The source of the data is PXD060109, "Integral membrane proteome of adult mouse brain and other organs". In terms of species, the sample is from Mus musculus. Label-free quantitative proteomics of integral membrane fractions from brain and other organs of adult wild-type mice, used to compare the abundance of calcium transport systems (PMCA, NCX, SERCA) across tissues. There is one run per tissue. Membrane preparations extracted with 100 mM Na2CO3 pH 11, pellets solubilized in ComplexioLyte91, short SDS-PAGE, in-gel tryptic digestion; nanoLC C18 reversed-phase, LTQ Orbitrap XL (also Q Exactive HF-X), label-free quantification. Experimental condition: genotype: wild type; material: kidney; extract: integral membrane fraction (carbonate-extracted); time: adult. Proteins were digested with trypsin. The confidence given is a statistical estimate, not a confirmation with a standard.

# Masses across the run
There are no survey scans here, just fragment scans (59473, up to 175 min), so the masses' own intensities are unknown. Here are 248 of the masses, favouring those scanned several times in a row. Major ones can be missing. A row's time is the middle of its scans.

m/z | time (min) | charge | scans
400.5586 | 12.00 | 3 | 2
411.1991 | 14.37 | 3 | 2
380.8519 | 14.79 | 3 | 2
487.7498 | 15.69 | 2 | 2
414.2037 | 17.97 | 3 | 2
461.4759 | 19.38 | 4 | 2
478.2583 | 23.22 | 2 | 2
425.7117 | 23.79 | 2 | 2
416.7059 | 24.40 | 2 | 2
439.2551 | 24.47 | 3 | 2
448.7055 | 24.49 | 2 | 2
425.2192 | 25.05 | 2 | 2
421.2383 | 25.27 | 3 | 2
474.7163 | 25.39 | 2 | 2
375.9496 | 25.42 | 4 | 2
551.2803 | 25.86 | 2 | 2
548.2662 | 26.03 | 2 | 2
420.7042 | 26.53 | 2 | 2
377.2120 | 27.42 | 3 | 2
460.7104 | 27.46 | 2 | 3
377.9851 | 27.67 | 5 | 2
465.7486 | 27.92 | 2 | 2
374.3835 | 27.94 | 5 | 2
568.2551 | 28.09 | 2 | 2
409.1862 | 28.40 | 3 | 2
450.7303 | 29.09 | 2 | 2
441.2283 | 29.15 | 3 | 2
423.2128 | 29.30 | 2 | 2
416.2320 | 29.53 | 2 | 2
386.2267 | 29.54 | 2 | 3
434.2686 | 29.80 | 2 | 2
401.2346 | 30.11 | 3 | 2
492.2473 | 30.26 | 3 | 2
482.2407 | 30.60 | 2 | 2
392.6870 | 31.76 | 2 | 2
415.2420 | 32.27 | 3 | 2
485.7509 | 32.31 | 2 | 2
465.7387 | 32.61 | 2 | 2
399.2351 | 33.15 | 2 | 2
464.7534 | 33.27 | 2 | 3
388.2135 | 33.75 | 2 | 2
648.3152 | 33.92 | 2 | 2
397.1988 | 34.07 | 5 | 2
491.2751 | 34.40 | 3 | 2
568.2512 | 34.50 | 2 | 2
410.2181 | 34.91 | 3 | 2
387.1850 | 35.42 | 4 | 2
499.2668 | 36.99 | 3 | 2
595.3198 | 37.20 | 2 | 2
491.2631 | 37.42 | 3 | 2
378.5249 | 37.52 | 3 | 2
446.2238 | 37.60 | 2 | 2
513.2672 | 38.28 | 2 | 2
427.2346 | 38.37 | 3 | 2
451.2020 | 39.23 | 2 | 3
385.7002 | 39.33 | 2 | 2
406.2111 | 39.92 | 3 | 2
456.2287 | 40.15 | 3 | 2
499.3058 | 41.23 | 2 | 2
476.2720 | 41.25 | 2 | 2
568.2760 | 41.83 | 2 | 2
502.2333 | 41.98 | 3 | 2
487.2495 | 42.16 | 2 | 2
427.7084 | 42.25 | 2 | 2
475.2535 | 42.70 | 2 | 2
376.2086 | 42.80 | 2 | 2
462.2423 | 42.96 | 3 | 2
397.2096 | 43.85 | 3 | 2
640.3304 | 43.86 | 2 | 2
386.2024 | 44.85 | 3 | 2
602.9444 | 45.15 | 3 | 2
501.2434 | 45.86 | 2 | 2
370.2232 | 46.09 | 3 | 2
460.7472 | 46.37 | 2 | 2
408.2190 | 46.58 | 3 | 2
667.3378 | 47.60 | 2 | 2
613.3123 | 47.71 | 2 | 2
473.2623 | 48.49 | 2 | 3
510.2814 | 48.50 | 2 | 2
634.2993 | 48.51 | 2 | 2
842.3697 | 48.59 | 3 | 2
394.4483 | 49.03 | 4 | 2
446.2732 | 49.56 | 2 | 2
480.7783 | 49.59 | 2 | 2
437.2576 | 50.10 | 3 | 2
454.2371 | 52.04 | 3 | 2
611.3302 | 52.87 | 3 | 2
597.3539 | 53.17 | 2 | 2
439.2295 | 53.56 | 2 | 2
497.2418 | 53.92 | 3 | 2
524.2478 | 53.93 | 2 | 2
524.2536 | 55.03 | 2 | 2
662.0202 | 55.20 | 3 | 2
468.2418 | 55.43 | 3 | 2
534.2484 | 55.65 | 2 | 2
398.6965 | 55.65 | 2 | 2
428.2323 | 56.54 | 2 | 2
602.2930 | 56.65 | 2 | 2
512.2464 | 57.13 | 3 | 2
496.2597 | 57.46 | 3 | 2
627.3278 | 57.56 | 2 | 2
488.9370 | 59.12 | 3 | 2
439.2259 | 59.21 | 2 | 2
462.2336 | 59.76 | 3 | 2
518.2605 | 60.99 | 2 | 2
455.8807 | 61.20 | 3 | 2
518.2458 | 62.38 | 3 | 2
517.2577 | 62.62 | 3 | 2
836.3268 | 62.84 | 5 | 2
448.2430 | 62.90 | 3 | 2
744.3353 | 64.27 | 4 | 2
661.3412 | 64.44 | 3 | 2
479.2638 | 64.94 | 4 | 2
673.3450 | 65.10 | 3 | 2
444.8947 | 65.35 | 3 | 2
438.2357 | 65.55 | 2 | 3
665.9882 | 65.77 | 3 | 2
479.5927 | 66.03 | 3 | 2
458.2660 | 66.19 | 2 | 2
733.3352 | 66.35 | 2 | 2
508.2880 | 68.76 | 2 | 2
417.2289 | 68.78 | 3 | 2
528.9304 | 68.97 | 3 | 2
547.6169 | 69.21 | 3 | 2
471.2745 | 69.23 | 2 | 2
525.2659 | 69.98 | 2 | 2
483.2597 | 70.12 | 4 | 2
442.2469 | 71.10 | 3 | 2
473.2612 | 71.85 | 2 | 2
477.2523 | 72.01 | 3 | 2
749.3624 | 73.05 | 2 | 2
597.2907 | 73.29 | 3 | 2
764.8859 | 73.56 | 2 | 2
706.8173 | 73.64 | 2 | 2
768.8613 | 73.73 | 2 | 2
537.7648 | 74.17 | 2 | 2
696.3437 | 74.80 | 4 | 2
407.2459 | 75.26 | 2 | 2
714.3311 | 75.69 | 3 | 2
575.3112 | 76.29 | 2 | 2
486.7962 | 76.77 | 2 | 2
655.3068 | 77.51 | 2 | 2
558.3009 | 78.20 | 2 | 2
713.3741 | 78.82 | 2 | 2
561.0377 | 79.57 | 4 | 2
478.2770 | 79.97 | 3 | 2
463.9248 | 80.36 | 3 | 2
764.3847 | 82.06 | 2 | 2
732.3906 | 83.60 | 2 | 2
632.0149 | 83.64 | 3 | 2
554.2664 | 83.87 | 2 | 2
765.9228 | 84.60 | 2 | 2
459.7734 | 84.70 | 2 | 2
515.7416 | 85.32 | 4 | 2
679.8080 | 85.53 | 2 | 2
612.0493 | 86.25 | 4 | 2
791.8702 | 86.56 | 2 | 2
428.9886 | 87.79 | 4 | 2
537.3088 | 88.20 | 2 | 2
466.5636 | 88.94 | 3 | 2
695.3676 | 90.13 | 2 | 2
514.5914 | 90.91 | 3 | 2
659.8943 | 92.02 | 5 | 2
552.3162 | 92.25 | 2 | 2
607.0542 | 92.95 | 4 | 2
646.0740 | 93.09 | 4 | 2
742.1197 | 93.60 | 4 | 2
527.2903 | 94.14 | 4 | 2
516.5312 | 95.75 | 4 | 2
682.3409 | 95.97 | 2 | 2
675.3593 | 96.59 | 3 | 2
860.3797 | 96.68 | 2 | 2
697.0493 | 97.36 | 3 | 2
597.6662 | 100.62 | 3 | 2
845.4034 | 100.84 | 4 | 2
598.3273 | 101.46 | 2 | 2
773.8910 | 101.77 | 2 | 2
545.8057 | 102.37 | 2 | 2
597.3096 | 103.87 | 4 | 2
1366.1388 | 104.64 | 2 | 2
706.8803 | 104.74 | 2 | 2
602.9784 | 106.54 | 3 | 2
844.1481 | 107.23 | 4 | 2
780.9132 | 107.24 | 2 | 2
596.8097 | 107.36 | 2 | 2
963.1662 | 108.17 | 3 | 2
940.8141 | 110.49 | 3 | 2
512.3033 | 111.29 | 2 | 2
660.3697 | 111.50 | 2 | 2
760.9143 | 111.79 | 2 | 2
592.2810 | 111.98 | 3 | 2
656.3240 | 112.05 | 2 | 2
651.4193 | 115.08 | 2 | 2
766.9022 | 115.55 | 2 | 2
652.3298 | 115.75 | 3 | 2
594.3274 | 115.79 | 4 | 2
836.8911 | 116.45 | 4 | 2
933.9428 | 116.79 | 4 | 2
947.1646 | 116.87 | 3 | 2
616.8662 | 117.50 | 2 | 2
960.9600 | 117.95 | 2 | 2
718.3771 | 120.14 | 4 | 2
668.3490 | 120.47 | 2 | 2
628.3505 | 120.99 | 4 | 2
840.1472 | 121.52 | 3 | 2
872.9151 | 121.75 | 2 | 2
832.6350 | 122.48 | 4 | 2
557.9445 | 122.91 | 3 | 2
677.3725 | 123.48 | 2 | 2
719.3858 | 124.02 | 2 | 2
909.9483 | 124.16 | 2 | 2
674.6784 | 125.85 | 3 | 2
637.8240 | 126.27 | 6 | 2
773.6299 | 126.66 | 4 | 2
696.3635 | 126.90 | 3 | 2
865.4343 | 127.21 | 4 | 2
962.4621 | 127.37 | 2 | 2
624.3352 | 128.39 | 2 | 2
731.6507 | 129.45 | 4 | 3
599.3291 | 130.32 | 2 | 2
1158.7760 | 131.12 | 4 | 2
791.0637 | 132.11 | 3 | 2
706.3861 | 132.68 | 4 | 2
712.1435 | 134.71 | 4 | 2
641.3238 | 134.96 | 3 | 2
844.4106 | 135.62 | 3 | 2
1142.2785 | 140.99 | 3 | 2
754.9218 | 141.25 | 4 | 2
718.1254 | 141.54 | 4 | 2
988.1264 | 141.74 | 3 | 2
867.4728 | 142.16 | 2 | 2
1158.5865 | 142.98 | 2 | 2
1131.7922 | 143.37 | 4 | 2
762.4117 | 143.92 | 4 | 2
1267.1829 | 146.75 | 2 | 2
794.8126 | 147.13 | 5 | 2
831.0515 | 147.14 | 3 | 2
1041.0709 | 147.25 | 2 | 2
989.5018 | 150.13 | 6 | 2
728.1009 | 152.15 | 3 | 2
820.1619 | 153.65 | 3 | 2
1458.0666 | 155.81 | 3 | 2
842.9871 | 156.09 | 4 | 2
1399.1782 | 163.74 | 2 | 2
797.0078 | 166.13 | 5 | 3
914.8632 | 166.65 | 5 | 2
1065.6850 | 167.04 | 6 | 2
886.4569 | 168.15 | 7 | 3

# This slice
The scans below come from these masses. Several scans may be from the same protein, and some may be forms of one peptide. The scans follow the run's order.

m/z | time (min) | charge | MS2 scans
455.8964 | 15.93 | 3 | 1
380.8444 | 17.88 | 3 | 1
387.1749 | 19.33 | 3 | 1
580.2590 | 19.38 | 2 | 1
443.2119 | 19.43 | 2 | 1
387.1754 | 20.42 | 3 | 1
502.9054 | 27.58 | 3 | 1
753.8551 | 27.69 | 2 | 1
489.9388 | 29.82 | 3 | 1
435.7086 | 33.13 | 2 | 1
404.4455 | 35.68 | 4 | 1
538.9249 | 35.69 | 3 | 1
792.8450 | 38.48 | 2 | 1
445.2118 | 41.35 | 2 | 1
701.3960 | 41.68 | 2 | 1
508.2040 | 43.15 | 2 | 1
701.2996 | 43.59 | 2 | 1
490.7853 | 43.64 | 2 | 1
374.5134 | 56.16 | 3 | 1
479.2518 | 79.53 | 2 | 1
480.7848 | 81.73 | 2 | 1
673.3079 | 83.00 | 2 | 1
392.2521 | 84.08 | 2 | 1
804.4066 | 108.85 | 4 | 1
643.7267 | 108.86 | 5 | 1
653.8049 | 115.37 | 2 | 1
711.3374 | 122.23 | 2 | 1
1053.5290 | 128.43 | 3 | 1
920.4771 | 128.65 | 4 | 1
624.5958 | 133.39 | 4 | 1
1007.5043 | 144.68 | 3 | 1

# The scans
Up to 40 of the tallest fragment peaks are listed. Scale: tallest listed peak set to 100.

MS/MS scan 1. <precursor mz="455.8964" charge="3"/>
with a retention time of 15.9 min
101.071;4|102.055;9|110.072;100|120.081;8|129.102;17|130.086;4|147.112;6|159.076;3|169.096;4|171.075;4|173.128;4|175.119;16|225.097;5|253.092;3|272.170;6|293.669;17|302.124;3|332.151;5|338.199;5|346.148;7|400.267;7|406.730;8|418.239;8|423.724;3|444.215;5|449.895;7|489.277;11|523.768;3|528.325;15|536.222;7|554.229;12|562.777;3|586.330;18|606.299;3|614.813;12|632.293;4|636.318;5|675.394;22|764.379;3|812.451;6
Interpretation: HSNSQHFQKPR, 99%
Protein: Unconventional myosin-Vb (Myo5b, P21271)
Annotation:
m/z 101.071: Q immonium
m/z 110.072: H immonium
m/z 120.081: F immonium
m/z 175.119: y(1)
m/z 225.097: b(2)
m/z 272.170: y(2)
m/z 338.199: y(5)^2
m/z 346.148: b(6)^2
m/z 400.267: y(3)
m/z 406.730: y(6)^2
m/z 449.895: prec-H2O^3
m/z 528.325: y(4)
m/z 536.222: b(5)-H2O
m/z 554.229: b(5)
m/z 562.777: y(9)-NH3^2
m/z 606.299: y(10)-NH3^2
m/z 614.813: y(10)^2
m/z 675.394: y(5)
m/z 812.451: y(6)

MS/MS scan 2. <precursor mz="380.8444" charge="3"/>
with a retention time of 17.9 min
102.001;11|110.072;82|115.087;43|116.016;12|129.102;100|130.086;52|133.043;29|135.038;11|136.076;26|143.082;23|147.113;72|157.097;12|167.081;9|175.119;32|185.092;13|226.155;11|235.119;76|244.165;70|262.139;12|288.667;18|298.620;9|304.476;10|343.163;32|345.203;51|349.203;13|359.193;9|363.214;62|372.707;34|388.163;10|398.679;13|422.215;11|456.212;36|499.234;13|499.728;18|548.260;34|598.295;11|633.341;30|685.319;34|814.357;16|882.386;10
Interpretation: AASPEHNC[+57.0215]VR, 99%
Protein: Acyl-coenzyme A synthetase ACSM5, mitochondrial (Acsm5, Q8BGA8)
Annotation:
m/z 110.072: H immonium
m/z 115.087: a(2)
m/z 133.043: C(cam) immonium
m/z 143.082: b(2)
m/z 175.119: y(1)
m/z 304.476: y(7)^3
m/z 343.163: y(5)^2
m/z 398.679: y(6)-H2O^2
m/z 456.212: b(5)
m/z 499.728: y(8)^2
m/z 548.260: y(4)
m/z 685.319: y(5)
m/z 814.357: y(6)

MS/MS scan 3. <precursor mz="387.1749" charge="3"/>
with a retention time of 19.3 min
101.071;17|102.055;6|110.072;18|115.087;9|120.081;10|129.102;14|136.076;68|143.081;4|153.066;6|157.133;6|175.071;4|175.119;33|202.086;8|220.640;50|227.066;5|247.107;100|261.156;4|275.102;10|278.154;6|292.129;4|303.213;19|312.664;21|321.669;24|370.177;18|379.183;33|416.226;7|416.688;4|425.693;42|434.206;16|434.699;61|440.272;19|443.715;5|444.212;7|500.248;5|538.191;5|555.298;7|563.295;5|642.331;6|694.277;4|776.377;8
Interpretation: [-17.0265]-QYQDSDHKR, 99%
Protein: N-acetyltransferase 8F1 (Nat8f1, Q9JIZ0) (or a close relative)
Annotation:
m/z 101.071: Q immonium
m/z 110.072: H immonium
m/z 136.076: Y immonium
m/z 175.119: y(1)
m/z 220.640: y(3)^2
m/z 247.107: a(2)
m/z 275.102: b(2)
m/z 278.154: y(4)^2
m/z 292.129: internal-YQ
m/z 303.213: y(2)
m/z 312.664: y(5)-H2O^2
m/z 321.669: y(5)^2
m/z 370.177: y(6)-H2O^2
m/z 379.183: y(6)^2
m/z 434.206: y(7)-H2O^2
m/z 434.699: y(7)-NH3^2
m/z 440.272: y(3)
m/z 555.298: y(4)
m/z 642.331: y(5)

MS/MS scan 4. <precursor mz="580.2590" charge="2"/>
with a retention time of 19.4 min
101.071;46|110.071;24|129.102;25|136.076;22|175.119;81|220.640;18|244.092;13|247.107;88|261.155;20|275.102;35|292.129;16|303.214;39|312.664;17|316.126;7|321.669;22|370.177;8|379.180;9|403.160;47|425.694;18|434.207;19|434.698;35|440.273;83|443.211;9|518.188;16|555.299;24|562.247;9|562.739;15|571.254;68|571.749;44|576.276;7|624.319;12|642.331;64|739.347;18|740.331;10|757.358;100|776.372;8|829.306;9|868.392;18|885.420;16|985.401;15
The same neutral mass as scan 3, at another charge and at about the same time. Shared peaks include that scan's b(2), y(1), y(2), y(3), y(4), y(5), y(5)^2 and y(6)^2.
Interpretation: [-17.0265]-QYQDSDHKR, 99%
Protein: N-acetyltransferase 8F1 (Nat8f1, Q9JIZ0) (or a close relative)
Annotation:
m/z 101.071: Q immonium
m/z 110.071: H immonium
m/z 136.076: Y immonium
m/z 175.119: y(1)
m/z 244.092: internal-QD
m/z 247.107: a(2)
m/z 275.102: b(2)
m/z 292.129: internal-YQ
m/z 303.214: y(2)
m/z 312.664: y(5)-H2O^2
m/z 321.669: y(5)^2
m/z 370.177: y(6)-H2O^2
m/z 379.180: y(6)^2
m/z 403.160: b(3)
m/z 434.207: y(7)-H2O^2
m/z 434.698: y(7)-NH3^2
m/z 440.273: y(3)
m/z 443.211: y(7)^2
m/z 518.188: b(4)
m/z 555.299: y(4)
m/z 571.254: prec-H2O^2
m/z 571.749: prec-NH3^2
m/z 624.319: y(5)-H2O
m/z 642.331: y(5)
m/z 739.347: y(6)-H2O
m/z 740.331: y(6)-NH3
m/z 757.358: y(6)
m/z 868.392: y(7)-NH3
m/z 885.420: y(7)
m/z 985.401: b(8)

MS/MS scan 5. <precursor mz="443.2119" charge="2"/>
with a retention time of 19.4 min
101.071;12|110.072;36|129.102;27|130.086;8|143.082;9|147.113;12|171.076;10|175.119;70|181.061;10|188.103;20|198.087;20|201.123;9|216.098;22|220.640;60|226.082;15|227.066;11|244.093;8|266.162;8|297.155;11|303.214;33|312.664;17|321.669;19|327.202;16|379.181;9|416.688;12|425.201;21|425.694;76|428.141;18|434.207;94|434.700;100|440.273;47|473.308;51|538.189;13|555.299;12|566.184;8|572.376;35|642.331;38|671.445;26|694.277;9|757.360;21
Against scan 3, this peptide measures about 274.09 Da lighter. Shared peaks include scan 3's y(1), y(2), y(3), y(4), y(5), y(5)^2 and y(6)^2.
Interpretation: QDSDHKR, 99%
Protein: N-acetyltransferase 8F1 (Nat8f1, Q9JIZ0) (or a close relative)
Annotation:
m/z 101.071: a(1)
m/z 110.072: H immonium
m/z 175.119: y(1)
m/z 216.098: a(2)
m/z 226.082: b(2)-H2O
m/z 227.066: b(2)-NH3
m/z 244.093: b(2)
m/z 266.162: internal-HK
m/z 303.214: y(2)
m/z 312.664: y(5)-H2O^2
m/z 321.669: y(5)^2
m/z 379.181: y(6)^2
m/z 428.141: b(4)-H2O
m/z 434.207: prec-H2O^2
m/z 434.700: prec-NH3^2
m/z 440.273: y(3)
m/z 555.299: y(4)
m/z 566.184: b(5)-NH3
m/z 642.331: y(5)
m/z 694.277: b(6)-NH3
m/z 757.360: y(6)

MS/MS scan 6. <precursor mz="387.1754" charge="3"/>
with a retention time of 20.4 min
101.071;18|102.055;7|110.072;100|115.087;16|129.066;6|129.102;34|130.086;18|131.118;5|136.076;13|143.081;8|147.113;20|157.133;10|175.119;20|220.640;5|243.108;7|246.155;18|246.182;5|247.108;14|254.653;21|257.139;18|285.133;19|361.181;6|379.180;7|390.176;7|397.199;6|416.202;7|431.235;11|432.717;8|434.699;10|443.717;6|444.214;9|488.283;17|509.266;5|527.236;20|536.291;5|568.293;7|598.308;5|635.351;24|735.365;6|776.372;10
The same precursor as scan 3. Recurring here: scan 3's y(1), y(3)^2 and y(6)^2.
Interpretation: [-17.0265]-QYQDSDHKR, 85% or something else, 15%
Protein: N-acetyltransferase 8F1 (Nat8f1, Q9JIZ0) (or a close relative)
Annotation:
m/z 101.071: Q immonium
m/z 110.072: H immonium
m/z 136.076: Y immonium
m/z 175.119: y(1)
m/z 220.640: y(3)^2
m/z 247.108: a(2)
m/z 379.180: y(6)^2
m/z 434.699: y(7)-NH3^2

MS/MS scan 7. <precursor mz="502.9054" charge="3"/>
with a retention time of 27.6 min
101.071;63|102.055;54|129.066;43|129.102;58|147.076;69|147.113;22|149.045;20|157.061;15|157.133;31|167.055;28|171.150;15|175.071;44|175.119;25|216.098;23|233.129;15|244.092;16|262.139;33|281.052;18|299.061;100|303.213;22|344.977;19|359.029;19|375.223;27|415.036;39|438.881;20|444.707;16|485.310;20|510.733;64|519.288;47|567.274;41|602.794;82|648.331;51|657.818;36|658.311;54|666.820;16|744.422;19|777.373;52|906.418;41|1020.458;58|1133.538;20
Interpretation: SSQALNEEESERK, 99%
Protein: Transmembrane protein 176B (Tmem176b, Q9R1Q6)
Annotation:
m/z 101.071: Q immonium
m/z 102.055: E immonium
m/z 129.102: y(1)-H2O
m/z 147.076: a(2)
m/z 147.113: y(1)
m/z 157.061: b(2)-H2O
m/z 175.071: b(2)
m/z 216.098: internal-SQ
m/z 244.092: internal-NE
m/z 303.213: y(2)
m/z 444.707: y(7)-H2O^2
m/z 510.733: y(8)^2
m/z 519.288: y(4)
m/z 567.274: y(9)^2
m/z 602.794: y(10)^2
m/z 648.331: y(5)
m/z 657.818: y(11)-H2O^2
m/z 658.311: y(11)-NH3^2
m/z 666.820: y(11)^2
m/z 777.373: y(6)
m/z 906.418: y(7)
m/z 1020.458: y(8)
m/z 1133.538: y(9)

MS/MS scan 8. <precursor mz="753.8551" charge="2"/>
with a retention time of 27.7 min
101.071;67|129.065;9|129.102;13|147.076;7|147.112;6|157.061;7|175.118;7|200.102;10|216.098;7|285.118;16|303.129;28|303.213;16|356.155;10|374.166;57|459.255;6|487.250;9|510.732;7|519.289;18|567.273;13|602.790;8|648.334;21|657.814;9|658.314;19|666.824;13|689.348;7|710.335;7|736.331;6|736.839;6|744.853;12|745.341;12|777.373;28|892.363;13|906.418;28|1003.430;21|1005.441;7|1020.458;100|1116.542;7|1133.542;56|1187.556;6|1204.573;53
The same neutral mass as scan 7, in a different charge state and at about the same time. Shared peaks include that scan's y(6), y(7), y(8), y(8)^2, y(9), y(9)^2, y(10)^2 and y(11)^2.
Interpretation: SSQALNEEESERK, 99%
Protein: Transmembrane protein 176B (Tmem176b, Q9R1Q6)
Annotation:
m/z 101.071: Q immonium
m/z 129.102: y(1)-H2O
m/z 147.076: a(2)
m/z 147.112: y(1)
m/z 157.061: b(2)-H2O
m/z 200.102: internal-QA
m/z 216.098: internal-SQ
m/z 285.118: b(3)-H2O
m/z 303.129: b(3)
m/z 303.213: y(2)
m/z 356.155: b(4)-H2O
m/z 374.166: b(4)
m/z 459.255: a(5)
m/z 487.250: b(5)
m/z 510.732: y(8)^2
m/z 519.289: y(4)
m/z 567.273: y(9)^2
m/z 602.790: y(10)^2
m/z 648.334: y(5)
m/z 657.814: y(11)-H2O^2
m/z 658.314: y(11)-NH3^2
m/z 666.824: y(11)^2
m/z 710.335: y(12)^2
m/z 744.853: prec-H2O^2
m/z 745.341: prec-NH3^2
m/z 777.373: y(6)
m/z 906.418: y(7)
m/z 1003.430: y(8)-NH3
m/z 1020.458: y(8)
m/z 1133.542: y(9)
m/z 1187.556: y(10)-NH3
m/z 1204.573: y(10)

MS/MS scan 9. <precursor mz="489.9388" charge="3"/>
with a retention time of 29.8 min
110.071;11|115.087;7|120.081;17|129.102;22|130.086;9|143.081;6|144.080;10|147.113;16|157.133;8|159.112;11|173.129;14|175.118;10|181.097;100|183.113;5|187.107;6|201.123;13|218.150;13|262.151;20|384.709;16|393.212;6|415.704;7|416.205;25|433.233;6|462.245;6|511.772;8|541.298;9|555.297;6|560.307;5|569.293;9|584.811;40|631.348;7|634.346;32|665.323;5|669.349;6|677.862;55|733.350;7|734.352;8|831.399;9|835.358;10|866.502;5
Interpretation: LSVSSQHRGQGIAK, 99%
Protein: N-acetyltransferase 8F1 (Nat8f1, Q9JIZ0) (or a close relative)
Annotation:
m/z 110.071: H immonium
m/z 129.102: y(1)-H2O
m/z 130.086: y(1)-NH3
m/z 147.113: y(1)
m/z 159.112: internal-SV-CO
m/z 173.129: a(2)
m/z 183.113: b(2)-H2O
m/z 187.107: internal-SV
m/z 201.123: b(2)
m/z 218.150: y(2)
m/z 541.298: y(10)^2
m/z 569.293: b(11)^2
m/z 584.811: y(11)^2
m/z 634.346: y(12)^2
m/z 669.349: y(13)-NH3^2
m/z 677.862: y(13)^2
m/z 866.502: y(8)

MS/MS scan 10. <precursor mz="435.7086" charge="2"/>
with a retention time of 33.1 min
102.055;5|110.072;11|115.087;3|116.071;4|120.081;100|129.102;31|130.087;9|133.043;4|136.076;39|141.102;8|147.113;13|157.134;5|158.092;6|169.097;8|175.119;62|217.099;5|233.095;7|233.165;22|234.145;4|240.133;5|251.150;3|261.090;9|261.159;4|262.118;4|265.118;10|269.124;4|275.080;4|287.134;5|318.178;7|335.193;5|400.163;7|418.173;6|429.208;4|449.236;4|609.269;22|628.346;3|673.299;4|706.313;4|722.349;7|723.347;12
Interpretation: FNYQGNK, 80% or something else, 20%
Protein: DmX-like protein 1 (Dmxl1, Q6PNC0), if the peptide is right
Annotation:
m/z 120.081: F immonium
m/z 129.102: y(1)-H2O
m/z 130.087: y(1)-NH3
m/z 136.076: Y immonium
m/z 147.113: y(1)
m/z 261.159: y(2)
m/z 262.118: b(2)
m/z 318.178: y(3)
m/z 429.208: y(4)-NH3
m/z 706.313: y(6)-NH3
m/z 723.347: y(6)

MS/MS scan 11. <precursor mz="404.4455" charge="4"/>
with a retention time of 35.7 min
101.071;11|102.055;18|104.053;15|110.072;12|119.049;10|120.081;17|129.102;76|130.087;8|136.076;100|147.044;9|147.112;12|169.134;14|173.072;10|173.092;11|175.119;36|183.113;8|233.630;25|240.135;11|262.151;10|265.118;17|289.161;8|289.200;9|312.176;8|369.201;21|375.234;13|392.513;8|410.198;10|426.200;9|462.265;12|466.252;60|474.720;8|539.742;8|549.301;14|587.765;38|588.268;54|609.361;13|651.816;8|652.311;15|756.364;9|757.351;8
Interpretation: YENLRDEQTPGHR, 90%
Protein: Unconventional myosin-Vb (Myo5b, P21271)
Annotation:
m/z 101.071: Q immonium
m/z 102.055: E immonium
m/z 110.072: H immonium
m/z 136.076: Y immonium
m/z 175.119: y(1)
m/z 233.630: y(4)^2
m/z 265.118: a(2)
m/z 312.176: y(2)
m/z 369.201: y(3)
m/z 466.252: y(4)

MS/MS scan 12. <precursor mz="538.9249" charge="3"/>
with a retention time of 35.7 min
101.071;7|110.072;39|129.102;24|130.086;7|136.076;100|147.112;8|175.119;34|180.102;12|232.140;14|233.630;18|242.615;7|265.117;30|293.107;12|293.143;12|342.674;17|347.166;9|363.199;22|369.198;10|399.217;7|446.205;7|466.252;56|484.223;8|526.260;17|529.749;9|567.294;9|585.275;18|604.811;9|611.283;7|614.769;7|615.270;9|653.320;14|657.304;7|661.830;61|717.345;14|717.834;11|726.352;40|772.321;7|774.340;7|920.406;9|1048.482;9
Same neutral mass as scan 11, at another charge and at about the same time. Recurring here: scan 11's y(1), y(3), y(4) and y(4)^2.
Interpretation: YENLRDEQTPGHR, 99%
Protein: Unconventional myosin-Vb (Myo5b, P21271)
Annotation:
m/z 101.071: Q immonium
m/z 110.072: H immonium
m/z 136.076: Y immonium
m/z 175.119: y(1)
m/z 233.630: y(4)^2
m/z 265.117: a(2)
m/z 369.198: y(3)
m/z 466.252: y(4)
m/z 567.294: y(5)
m/z 604.811: y(10)^2
m/z 615.270: b(10)-NH3^2
m/z 653.320: y(11)-NH3^2
m/z 661.830: y(11)^2
m/z 717.345: y(12)-H2O^2
m/z 717.834: y(12)-NH3^2
m/z 726.352: y(12)^2
m/z 774.340: b(6)-NH3
m/z 920.406: b(7)

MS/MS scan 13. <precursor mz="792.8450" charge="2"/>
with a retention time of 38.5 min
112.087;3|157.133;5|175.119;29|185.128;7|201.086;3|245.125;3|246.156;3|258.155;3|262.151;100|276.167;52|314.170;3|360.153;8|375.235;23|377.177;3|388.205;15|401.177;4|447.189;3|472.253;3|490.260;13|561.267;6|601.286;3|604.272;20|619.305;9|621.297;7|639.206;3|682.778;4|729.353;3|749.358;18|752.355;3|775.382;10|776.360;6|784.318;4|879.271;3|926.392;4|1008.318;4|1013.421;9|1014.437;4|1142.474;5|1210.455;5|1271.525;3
Interpretation: no reliable match

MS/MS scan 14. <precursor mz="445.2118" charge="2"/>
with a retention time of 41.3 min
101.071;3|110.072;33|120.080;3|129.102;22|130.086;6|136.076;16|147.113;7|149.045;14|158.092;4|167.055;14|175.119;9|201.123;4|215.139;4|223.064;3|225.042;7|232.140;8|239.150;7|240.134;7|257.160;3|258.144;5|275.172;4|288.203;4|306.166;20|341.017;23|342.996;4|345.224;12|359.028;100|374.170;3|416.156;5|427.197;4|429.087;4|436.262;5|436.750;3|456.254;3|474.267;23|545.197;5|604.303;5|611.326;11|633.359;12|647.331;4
Interpretation: HYDEGIR, 95%
Protein: Solute carrier family 45 member 3 (Slc45a3, Q8K0H7)
Annotation:
m/z 110.072: H immonium
m/z 136.076: Y immonium
m/z 158.092: y(1)-NH3
m/z 175.119: y(1)
m/z 288.203: y(2)
m/z 345.224: y(3)
m/z 416.156: b(3)
m/z 456.254: y(4)-H2O
m/z 474.267: y(4)
m/z 545.197: b(4)

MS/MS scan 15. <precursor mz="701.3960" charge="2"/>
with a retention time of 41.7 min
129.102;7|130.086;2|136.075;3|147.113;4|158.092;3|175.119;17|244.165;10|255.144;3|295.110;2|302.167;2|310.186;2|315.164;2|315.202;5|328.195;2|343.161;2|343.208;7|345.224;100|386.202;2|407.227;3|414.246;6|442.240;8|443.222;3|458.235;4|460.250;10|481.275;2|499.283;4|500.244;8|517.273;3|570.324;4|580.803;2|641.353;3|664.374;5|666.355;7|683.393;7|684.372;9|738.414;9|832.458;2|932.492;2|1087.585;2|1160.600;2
Interpretation: KLLDGHPAPASPAK, 98%
Protein: Transmembrane protein 176B (Tmem176b, Q9R1Q6)
Annotation:
m/z 129.102: y(1)-H2O
m/z 130.086: y(1)-NH3
m/z 147.113: y(1)
m/z 315.202: y(3)
m/z 458.235: y(10)-NH3^2
m/z 570.324: y(6)
m/z 580.803: y(12)^2
m/z 641.353: y(7)
m/z 664.374: b(6)
m/z 738.414: y(8)
m/z 832.458: b(8)
m/z 932.492: y(10)
m/z 1087.585: b(11)
m/z 1160.600: y(12)

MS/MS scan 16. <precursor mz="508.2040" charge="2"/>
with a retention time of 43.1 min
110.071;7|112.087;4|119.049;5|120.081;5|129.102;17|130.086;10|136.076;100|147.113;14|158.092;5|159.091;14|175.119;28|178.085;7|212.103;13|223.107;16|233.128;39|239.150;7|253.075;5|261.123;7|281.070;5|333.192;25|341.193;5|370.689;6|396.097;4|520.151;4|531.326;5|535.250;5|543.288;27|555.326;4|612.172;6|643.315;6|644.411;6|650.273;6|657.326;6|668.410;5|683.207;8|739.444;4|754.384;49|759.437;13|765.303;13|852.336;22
Interpretation: YSDDSDWK, 99%
Protein: Transmembrane protein 176B (Tmem176b, Q9R1Q6)
Annotation:
m/z 129.102: y(1)-H2O
m/z 130.086: y(1)-NH3
m/z 136.076: Y immonium
m/z 147.113: y(1)
m/z 159.091: W immonium
m/z 223.107: a(2)
m/z 333.192: y(2)
m/z 535.250: y(4)
m/z 650.273: y(5)
m/z 765.303: y(6)
m/z 852.336: y(7)
Likely also present: VRDIAIATR (2+, m/z 507.81): y(1) 175.119, y(5) 531.326, b(5) 555.326, y(6) 644.411, b(6) 668.410, b(7) 739.444, y(7) 759.437

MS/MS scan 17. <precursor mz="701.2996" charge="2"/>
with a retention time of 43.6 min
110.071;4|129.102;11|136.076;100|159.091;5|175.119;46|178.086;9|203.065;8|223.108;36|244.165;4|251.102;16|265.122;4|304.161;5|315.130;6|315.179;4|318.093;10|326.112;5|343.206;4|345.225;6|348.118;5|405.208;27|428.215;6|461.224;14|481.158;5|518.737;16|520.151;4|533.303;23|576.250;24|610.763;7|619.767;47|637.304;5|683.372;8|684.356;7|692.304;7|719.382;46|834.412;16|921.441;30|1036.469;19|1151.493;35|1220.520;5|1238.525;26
Against scan 16, this peptide measures about 386.19 Da heavier. Shifted by that mass: that scan's y(1) to 533.303 (y(4) here), y(2) to 719.382 (y(5) here), y(4) to 921.441 (y(7) here), y(5) to 1036.469 (y(8) here), y(6) to 1151.493 (y(9) here).
Interpretation: YSDDSDWKTER, 99%
Protein: Transmembrane protein 176B (Tmem176b, Q9R1Q6)
Annotation:
m/z 136.076: Y immonium
m/z 159.091: W immonium
m/z 175.119: y(1)
m/z 203.065: internal-SD
m/z 223.108: a(2)
m/z 251.102: b(2)
m/z 304.161: y(2)
m/z 315.179: internal-WK
m/z 318.093: internal-SDD
m/z 348.118: b(3)-H2O
m/z 405.208: y(3)
m/z 461.224: y(7)^2
m/z 481.158: b(4)
m/z 518.737: y(8)^2
m/z 533.303: y(4)
m/z 576.250: y(9)^2
m/z 610.763: y(10)-H2O^2
m/z 619.767: y(10)^2
m/z 719.382: y(5)
m/z 834.412: y(6)
m/z 921.441: y(7)
m/z 1036.469: y(8)
m/z 1151.493: y(9)
m/z 1220.520: y(10)-H2O
m/z 1238.525: y(10)

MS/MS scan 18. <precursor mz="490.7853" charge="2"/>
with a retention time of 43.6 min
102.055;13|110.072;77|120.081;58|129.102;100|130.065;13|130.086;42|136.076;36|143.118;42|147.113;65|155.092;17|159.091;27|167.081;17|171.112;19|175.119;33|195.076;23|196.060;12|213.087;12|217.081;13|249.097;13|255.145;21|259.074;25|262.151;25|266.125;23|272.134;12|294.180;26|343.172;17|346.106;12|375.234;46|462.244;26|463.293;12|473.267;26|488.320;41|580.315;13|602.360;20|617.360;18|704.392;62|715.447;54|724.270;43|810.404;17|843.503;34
Interpretation: HQLLISGGR, 98%
Protein: DmX-like protein 1 (Dmxl1, Q6PNC0)
Annotation:
m/z 110.072: H immonium
m/z 175.119: y(1)
m/z 249.097: b(2)-NH3
m/z 266.125: b(2)
m/z 272.134: y(3)-NH3
m/z 602.360: y(6)
m/z 715.447: y(7)
m/z 843.503: y(8)

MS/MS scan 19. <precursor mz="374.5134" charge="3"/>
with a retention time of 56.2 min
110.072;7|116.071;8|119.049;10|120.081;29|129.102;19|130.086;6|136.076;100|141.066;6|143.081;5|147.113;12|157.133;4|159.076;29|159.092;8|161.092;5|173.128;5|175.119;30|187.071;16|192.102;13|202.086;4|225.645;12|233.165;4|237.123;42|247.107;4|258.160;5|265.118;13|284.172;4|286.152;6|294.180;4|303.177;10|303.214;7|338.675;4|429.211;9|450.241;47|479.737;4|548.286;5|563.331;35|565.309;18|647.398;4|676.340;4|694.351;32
Interpretation: YTYEDFKR, 99%
Protein: Receptor-type tyrosine-protein phosphatase eta (Ptprj, Q64455)
Annotation:
m/z 120.081: F immonium
m/z 136.076: Y immonium
m/z 175.119: y(1)
m/z 225.645: y(3)^2
m/z 237.123: a(2)
m/z 247.107: b(2)-H2O
m/z 265.118: b(2)
m/z 303.214: y(2)
m/z 338.675: y(5)-H2O^2
m/z 429.211: y(6)^2
m/z 479.737: y(7)^2
m/z 548.286: y(4)-NH3
m/z 565.309: y(4)
m/z 676.340: y(5)-H2O
m/z 694.351: y(5)

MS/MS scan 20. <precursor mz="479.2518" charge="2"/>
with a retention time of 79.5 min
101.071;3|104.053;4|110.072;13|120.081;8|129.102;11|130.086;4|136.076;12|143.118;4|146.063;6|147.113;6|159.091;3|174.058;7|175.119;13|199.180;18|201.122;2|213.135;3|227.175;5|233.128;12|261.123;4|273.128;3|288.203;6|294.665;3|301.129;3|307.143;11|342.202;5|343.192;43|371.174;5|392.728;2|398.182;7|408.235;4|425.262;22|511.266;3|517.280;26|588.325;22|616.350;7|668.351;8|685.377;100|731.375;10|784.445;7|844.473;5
Interpretation: [+42.0106]-MVPYHIR, 99%
Protein: N-acetyltransferase 8F1 (Nat8f1, Q9JIZ0) (or a close relative)
Annotation:
m/z 104.053: M immonium
m/z 110.072: H immonium
m/z 136.076: Y immonium
m/z 146.063: a(1)
m/z 174.058: b(1)
m/z 175.119: y(1)
m/z 233.128: internal-PY-CO
m/z 261.123: internal-PY
m/z 273.128: b(2)
m/z 288.203: y(2)
m/z 294.665: y(4)^2
m/z 301.129: internal-YH
m/z 343.192: y(5)^2
m/z 392.728: y(6)^2
m/z 398.182: internal-PYH
m/z 408.235: y(3)-NH3
m/z 425.262: y(3)
m/z 511.266: internal-PYHI
m/z 588.325: y(4)
m/z 668.351: y(5)-NH3
m/z 685.377: y(5)
m/z 784.445: y(6)
Likely also present: ILDVPLC[+57.0215]K (2+, m/z 479.28): y(1) 147.113, b(2) 227.175, y(2) 307.143, b(3) 342.202, y(4) 517.280, y(5) 616.350, y(6) 731.375

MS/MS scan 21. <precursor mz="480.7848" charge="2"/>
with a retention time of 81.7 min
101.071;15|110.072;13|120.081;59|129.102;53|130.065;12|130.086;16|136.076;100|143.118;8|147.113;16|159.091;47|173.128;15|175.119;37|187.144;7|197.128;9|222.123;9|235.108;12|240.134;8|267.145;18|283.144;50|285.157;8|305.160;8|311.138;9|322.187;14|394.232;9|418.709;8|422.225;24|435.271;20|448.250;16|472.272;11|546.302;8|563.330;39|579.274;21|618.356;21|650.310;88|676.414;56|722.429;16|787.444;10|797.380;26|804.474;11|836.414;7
Interpretation: [+27.9949]-KQLQLFR, 60% or K[+27.9949]QLQLFR, 30%
Protein: N-acetyltransferase 8F1 (Nat8f1, Q9JIZ0) (or a close relative)
Annotation, assuming the first:
m/z 101.071: Q immonium
m/z 120.081: F immonium
m/z 129.102: a(1)
m/z 175.119: y(1)
m/z 267.145: b(2)-H2O
m/z 285.157: b(2)
m/z 305.160: y(2)-NH3
m/z 322.187: y(2)
m/z 435.271: y(3)
m/z 472.272: prec-NH3^2
m/z 546.302: y(4)-NH3
m/z 563.330: y(4)
m/z 676.414: y(5)
m/z 787.444: y(6)-NH3
m/z 804.474: y(6)

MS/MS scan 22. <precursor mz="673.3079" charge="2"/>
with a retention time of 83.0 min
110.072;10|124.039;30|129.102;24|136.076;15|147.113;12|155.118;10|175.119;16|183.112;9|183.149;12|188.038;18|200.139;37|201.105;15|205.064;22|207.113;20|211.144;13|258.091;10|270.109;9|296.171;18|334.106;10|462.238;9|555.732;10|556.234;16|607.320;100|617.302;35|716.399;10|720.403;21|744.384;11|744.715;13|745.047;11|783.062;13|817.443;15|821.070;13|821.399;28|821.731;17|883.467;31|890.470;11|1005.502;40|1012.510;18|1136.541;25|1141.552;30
Interpretation: GM[+15.9949]EEYIPSTFR, 99%
Protein: N-acetyltransferase 8F1 (Nat8f1, Q9JIZ0)
Annotation:
m/z 136.076: Y immonium
m/z 175.119: y(1)
m/z 205.064: b(2)
m/z 270.109: b(3)-CH4SO
m/z 334.106: b(3)
m/z 607.320: y(5)
m/z 720.403: y(6)
m/z 883.467: y(7)
m/z 1012.510: y(8)
m/z 1141.552: y(9)

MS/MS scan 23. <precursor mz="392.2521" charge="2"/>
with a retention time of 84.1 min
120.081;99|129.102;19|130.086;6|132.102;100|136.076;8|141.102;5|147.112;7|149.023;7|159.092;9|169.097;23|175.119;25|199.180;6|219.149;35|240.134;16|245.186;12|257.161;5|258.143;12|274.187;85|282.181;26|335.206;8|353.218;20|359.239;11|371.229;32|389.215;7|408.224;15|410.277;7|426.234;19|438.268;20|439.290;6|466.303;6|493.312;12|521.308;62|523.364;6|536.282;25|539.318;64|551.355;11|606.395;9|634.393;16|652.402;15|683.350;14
Interpretation: EKIPAIL, 95%
Protein: Transmembrane protein 176B (Tmem176b, Q9R1Q6)
Annotation:
m/z 132.102: y(1)
m/z 240.134: b(2)-H2O
m/z 245.186: y(2)
m/z 258.143: b(2)
m/z 282.181: internal-IPA
m/z 353.218: b(3)-H2O
m/z 371.229: b(3)
m/z 410.277: internal-KIPA
m/z 521.308: b(5)-H2O
m/z 539.318: b(5)
m/z 634.393: b(6)-H2O
m/z 652.402: b(6)

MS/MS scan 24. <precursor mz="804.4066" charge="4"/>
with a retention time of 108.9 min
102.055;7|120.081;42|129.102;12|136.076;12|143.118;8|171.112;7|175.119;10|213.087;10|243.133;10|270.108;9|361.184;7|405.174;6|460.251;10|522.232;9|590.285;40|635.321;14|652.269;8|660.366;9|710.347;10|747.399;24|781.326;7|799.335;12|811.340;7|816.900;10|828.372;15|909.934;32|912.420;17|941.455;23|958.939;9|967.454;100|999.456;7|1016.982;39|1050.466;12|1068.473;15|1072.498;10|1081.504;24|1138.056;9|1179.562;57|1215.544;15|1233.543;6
Interpretation: VADLEHENALLKDEKEYLNNQILC[+57.0215]QSK, 60% or something else, 40%
Protein: Unconventional myosin-Vb (Myo5b, P21271), if the peptide is right
Annotation:
m/z 102.055: E immonium
m/z 129.102: y(1)-H2O
m/z 136.076: Y immonium
m/z 143.118: a(2)
m/z 171.112: b(2)
m/z 522.232: y(4)
m/z 635.321: y(5)
m/z 941.455: y(15)^2

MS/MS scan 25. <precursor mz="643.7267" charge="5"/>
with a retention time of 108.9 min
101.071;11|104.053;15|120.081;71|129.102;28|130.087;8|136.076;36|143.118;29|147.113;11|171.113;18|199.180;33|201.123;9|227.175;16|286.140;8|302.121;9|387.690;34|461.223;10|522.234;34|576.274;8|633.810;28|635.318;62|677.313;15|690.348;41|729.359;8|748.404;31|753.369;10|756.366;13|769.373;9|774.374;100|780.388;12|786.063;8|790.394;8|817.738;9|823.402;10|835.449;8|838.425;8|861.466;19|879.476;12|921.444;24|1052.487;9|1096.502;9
Interpretation: VADLEHENALLKDEKEYLNNQILC[+57.0215]QSK, 90%
Protein: Unconventional myosin-Vb (Myo5b, P21271)
Annotation:
m/z 101.071: Q immonium
m/z 129.102: y(1)-H2O
m/z 130.087: y(1)-NH3
m/z 136.076: Y immonium
m/z 143.118: a(2)
m/z 147.113: y(1)
m/z 171.113: b(2)
m/z 286.140: b(3)
m/z 522.234: y(4)
m/z 635.318: y(5)
m/z 748.404: y(6)
m/z 780.388: b(20)^3
Likely also present: LIYSTSLTMFPTNNNSK (3+, m/z 644.32): b(2) 227.175, y(5) 576.274, y(7) 774.374, b(8) 879.476, y(8) 921.444, y(9) 1052.487

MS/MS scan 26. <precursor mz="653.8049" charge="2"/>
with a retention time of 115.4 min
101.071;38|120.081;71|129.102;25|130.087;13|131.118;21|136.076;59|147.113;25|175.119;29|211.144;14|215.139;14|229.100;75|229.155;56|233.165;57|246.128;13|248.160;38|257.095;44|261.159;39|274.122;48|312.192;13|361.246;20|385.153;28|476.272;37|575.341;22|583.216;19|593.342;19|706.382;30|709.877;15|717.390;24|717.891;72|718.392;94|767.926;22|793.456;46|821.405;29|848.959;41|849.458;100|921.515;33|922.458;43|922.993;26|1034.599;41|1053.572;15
Interpretation: C[+57.0215]LQ[-17.0265]TDMVDITK, 75% or something else, 25%
Protein: N-acetyltransferase 8F1 (Nat8f1, Q9JIZ0), if the peptide is right
Annotation:
m/z 129.102: y(1)-H2O
m/z 130.087: y(1)-NH3
m/z 147.113: y(1)
m/z 246.128: a(2)
m/z 248.160: y(2)
m/z 274.122: b(2)
m/z 361.246: y(3)
m/z 385.153: b(3)
m/z 476.272: y(4)
m/z 575.341: y(5)
m/z 583.216: b(5)-H2O
m/z 706.382: y(6)
m/z 821.405: y(7)
m/z 922.458: y(8)

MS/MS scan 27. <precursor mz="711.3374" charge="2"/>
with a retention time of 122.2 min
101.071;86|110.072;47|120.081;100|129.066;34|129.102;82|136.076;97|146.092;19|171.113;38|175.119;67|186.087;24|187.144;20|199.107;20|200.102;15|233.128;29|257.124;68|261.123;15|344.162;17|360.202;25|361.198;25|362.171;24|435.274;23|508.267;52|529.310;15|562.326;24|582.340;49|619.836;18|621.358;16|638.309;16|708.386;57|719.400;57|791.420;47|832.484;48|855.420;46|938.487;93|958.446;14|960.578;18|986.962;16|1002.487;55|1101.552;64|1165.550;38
Interpretation: AGQYFM[+15.9949]SIFWR, 99%
Protein: N-acetyltransferase 8F1 (Nat8f1, Q9JIZ0)
Annotation:
m/z 101.071: a(2)
m/z 120.081: F immonium
m/z 129.066: b(2)
m/z 136.076: Y immonium
m/z 175.119: y(1)
m/z 186.087: internal-GQ
m/z 257.124: b(3)
m/z 361.198: y(2)
m/z 508.267: y(3)
m/z 638.309: y(9)-H2O^2
m/z 708.386: y(5)
m/z 791.420: y(6)-CH4SO
m/z 855.420: y(6)
m/z 938.487: y(7)-CH4SO
m/z 1002.487: y(7)
m/z 1101.552: y(8)-CH4SO
m/z 1165.550: y(8)

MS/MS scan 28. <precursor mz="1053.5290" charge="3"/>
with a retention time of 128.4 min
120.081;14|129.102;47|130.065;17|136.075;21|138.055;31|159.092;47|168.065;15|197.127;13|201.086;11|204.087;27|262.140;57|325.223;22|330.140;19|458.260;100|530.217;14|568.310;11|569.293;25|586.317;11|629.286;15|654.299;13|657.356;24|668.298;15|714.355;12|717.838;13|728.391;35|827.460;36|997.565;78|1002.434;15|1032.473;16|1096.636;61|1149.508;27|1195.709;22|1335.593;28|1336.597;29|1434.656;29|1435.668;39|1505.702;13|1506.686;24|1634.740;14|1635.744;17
Interpretation: SYLNVHGAC[+57.0215]FWVAESGGQVVGIVAAQPVKD, 99%
Protein: N-acetyltransferase 8F1 (Nat8f1, Q9JIZ0) (or a close relative)
Annotation:
m/z 120.081: F immonium
m/z 136.075: Y immonium
m/z 159.092: W immonium
m/z 197.127: internal-PV
m/z 201.086: internal-AE
m/z 262.140: y(2)
m/z 325.223: internal-PVK
m/z 330.140: internal-SGGQ
m/z 458.260: y(4)
m/z 568.310: y(5)-H2O
m/z 569.293: y(5)-NH3
m/z 586.317: y(5)
m/z 657.356: y(6)
m/z 668.298: b(11)^2
m/z 714.355: b(6)
m/z 717.838: b(12)^2
m/z 728.391: y(7)
m/z 827.460: y(8)
m/z 997.565: y(10)
m/z 1096.636: y(11)
m/z 1149.508: b(10)
m/z 1195.709: y(12)
m/z 1335.593: b(11)
m/z 1336.597: b(11) isotope
m/z 1434.656: b(12)
m/z 1435.668: b(12) isotope
m/z 1505.702: b(13)
m/z 1634.740: b(14)
m/z 1635.744: b(14) isotope

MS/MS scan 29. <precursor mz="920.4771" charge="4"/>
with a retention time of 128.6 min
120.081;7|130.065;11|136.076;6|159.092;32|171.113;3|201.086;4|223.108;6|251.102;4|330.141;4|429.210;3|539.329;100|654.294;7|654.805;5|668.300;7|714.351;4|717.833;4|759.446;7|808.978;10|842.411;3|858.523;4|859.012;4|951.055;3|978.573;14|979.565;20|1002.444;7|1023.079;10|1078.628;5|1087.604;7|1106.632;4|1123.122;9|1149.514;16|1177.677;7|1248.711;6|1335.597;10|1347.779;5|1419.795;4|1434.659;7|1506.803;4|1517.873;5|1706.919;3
Relative to scan 28, the neutral mass is about 520.31 Da heavier. Recurring here: that scan's b(6), b(10), b(11), b(11)^2, b(12) and b(12)^2. Shifted by that mass: scan 28's y(4) to 978.573 (y(9) here), y(5) to 1106.632 (y(10) here), y(6) to 1177.677 (y(11) here), y(7) to 1248.711 (y(12) here), y(8) to 1347.779 (y(13) here).
Interpretation: SYLNVHGAC[+57.0215]FWVAESGGQVVGIVAAQPVKDPPLGR, 99%
Protein: N-acetyltransferase 8F1 (Nat8f1, Q9JIZ0) (or a close relative)
Annotation:
m/z 120.081: F immonium
m/z 136.076: Y immonium
m/z 159.092: W immonium
m/z 171.113: internal-VA
m/z 201.086: internal-AE
m/z 223.108: a(2)
m/z 251.102: b(2)
m/z 330.141: internal-SGGQ
m/z 539.329: y(5)
m/z 668.300: b(11)^2
m/z 714.351: b(6)
m/z 717.833: b(12)^2
m/z 759.446: y(15)^2
m/z 808.978: y(16)^2
m/z 842.411: b(8)
m/z 858.523: y(17)^2
m/z 951.055: y(19)^2
m/z 978.573: y(9)
m/z 979.565: y(20)^2
m/z 1002.444: b(9)
m/z 1023.079: y(21)^2
m/z 1087.604: y(22)^2
m/z 1106.632: y(10)
m/z 1123.122: y(23)^2
m/z 1149.514: b(10)
m/z 1177.677: y(11)
m/z 1248.711: y(12)
m/z 1335.597: b(11)
m/z 1347.779: y(13)
m/z 1434.659: b(12)
m/z 1517.873: y(15)

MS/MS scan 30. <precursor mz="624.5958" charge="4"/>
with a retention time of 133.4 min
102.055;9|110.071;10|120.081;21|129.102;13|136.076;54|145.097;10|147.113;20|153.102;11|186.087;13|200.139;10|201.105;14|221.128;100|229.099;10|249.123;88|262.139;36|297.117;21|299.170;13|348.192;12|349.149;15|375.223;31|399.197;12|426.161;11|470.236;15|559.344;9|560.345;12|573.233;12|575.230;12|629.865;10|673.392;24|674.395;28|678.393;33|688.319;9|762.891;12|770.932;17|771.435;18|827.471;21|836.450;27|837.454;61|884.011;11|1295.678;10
Interpretation: EGQELTALLNAPHIQALLLAHDK, 90%
Protein: Protein PALS1 (Pals1, Q9JLB2)
Annotation:
m/z 102.055: a(1)
m/z 110.071: H immonium
m/z 129.102: y(1)-H2O
m/z 147.113: y(1)
m/z 262.139: y(2)
m/z 297.117: b(3)-H2O
m/z 299.170: internal-LNA
m/z 399.197: y(3)
m/z 426.161: b(4)-H2O
m/z 470.236: y(4)
m/z 629.865: y(11)^2
m/z 678.393: y(12)^2
m/z 770.932: y(14)^2
m/z 771.435: y(14)^2 isotope
m/z 827.471: y(15)^2
m/z 884.011: y(16)^2
Likely also present: TFVPMTENIYNAIIDK (3+, m/z 623.65): b(2) 249.123, b(3) 348.192, y(3) 375.223, y(5) 559.344, y(7) 836.450

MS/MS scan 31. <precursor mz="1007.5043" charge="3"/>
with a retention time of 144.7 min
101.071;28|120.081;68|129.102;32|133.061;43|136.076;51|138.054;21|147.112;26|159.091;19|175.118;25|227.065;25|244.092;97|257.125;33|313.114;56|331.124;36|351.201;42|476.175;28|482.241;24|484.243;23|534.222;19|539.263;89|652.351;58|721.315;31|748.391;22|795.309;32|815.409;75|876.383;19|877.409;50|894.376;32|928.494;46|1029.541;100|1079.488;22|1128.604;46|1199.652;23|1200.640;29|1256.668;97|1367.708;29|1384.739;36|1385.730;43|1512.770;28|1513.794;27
Interpretation: DQSYSDVVLETSALQQGAVTLYLGMGFK, 99%
Protein: N-acetyltransferase 8F1 (Nat8f1, Q9JIZ0)
Annotation:
m/z 101.071: Q immonium
m/z 120.081: F immonium
m/z 129.102: y(1)-H2O
m/z 136.076: Y immonium
m/z 147.112: y(1)
m/z 227.065: b(2)-NH3
m/z 244.092: b(2)
m/z 257.125: internal-QQ
m/z 313.114: b(3)-H2O
m/z 331.124: b(3)
m/z 351.201: y(3)
m/z 476.175: b(4)-H2O
m/z 482.241: y(4)
m/z 539.263: y(5)
m/z 652.351: y(6)
m/z 795.309: b(7)
m/z 815.409: y(7)
m/z 894.376: b(8)
m/z 928.494: y(8)
m/z 1029.541: y(9)
m/z 1128.604: y(10)
m/z 1199.652: y(11)
m/z 1256.668: y(12)
m/z 1367.708: y(13)-NH3
m/z 1512.770: y(14)

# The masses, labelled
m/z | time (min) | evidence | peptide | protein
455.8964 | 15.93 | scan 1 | HSNSQHFQKPR | Myo5b
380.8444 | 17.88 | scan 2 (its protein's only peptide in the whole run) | AASPEHNC[+57.0215]VR | Acsm5 (rests on one peptide)
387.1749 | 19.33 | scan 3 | [-17.0265]-QYQDSDHKR | Nat8f1 (or a close relative)
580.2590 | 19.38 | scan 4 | [-17.0265]-QYQDSDHKR | Nat8f1 (or a close relative)
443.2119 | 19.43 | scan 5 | QDSDHKR | Nat8f1 (or a close relative)
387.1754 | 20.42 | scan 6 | [-17.0265]-QYQDSDHKR | Nat8f1 (or a close relative)
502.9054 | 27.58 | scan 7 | SSQALNEEESERK | Tmem176b
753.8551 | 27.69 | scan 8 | SSQALNEEESERK | Tmem176b
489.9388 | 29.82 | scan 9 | LSVSSQHRGQGIAK | Nat8f1 (or a close relative)
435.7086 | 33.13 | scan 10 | FNYQGNK (uncertain) | Dmxl1, if the peptide is right
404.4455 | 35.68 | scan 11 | YENLRDEQTPGHR | Myo5b
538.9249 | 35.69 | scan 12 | YENLRDEQTPGHR | Myo5b
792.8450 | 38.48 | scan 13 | not assigned | -
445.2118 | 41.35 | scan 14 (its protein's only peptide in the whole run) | HYDEGIR | Slc45a3 (rests on one peptide)
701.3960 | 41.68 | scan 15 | KLLDGHPAPASPAK | Tmem176b
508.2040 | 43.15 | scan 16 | YSDDSDWK | Tmem176b
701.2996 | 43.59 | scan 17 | YSDDSDWKTER | Tmem176b
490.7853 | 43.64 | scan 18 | HQLLISGGR | Dmxl1
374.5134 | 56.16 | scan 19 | YTYEDFKR | Ptprj
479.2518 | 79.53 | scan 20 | [+42.0106]-MVPYHIR | Nat8f1 (or a close relative)
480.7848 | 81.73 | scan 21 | [+27.9949]-KQLQLFR (site uncertain) | Nat8f1 (or a close relative)
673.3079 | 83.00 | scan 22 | GM[+15.9949]EEYIPSTFR | Nat8f1
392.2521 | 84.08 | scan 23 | EKIPAIL | Tmem176b
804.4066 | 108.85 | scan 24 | VADLEHENALLKDEKEYLNNQILC[+57.0215]QSK (uncertain) | Myo5b, if the peptide is right
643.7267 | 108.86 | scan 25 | VADLEHENALLKDEKEYLNNQILC[+57.0215]QSK | Myo5b
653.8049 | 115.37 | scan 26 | C[+57.0215]LQ[-17.0265]TDMVDITK (uncertain) | Nat8f1, if the peptide is right
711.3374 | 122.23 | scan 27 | AGQYFM[+15.9949]SIFWR | Nat8f1
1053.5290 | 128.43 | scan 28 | SYLNVHGAC[+57.0215]FWVAESGGQVVGIVAAQPVKD | Nat8f1 (or a close relative)
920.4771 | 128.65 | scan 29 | SYLNVHGAC[+57.0215]FWVAESGGQVVGIVAAQPVKDPPLGR | Nat8f1 (or a close relative)
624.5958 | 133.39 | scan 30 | EGQELTALLNAPHIQALLLAHDK | Pals1
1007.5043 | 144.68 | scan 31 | DQSYSDVVLETSALQQGAVTLYLGMGFK | Nat8f1

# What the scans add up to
- Scans 1, 11, 12 and 25: 3 peptides of Unconventional myosin-Vb (Myo5b, P21271). These scans cover residues 532-542, 1018-1044 and 1083-1095 of its 1818 residues. Scan 24 may belong here too.
- Scans 3, 4, 5, 6, 9, 20, 21, 22, 27, 28, 29 and 31: 10 peptides of N-acetyltransferase 8F1 (Nat8f1, Q9JIZ0). These scans cover residues 1-16, 24-34, 100-155, 167-194 and 196-206 of its 222 residues. 7 of the peptides could also come from a close relative. Scan 26 may belong here too.
- Scans 7, 8, 15, 16, 17 and 23: 5 peptides of Transmembrane protein 176B (Tmem176b, Q9R1Q6). These scans cover residues 176-186 and 231-263 of its 263 residues.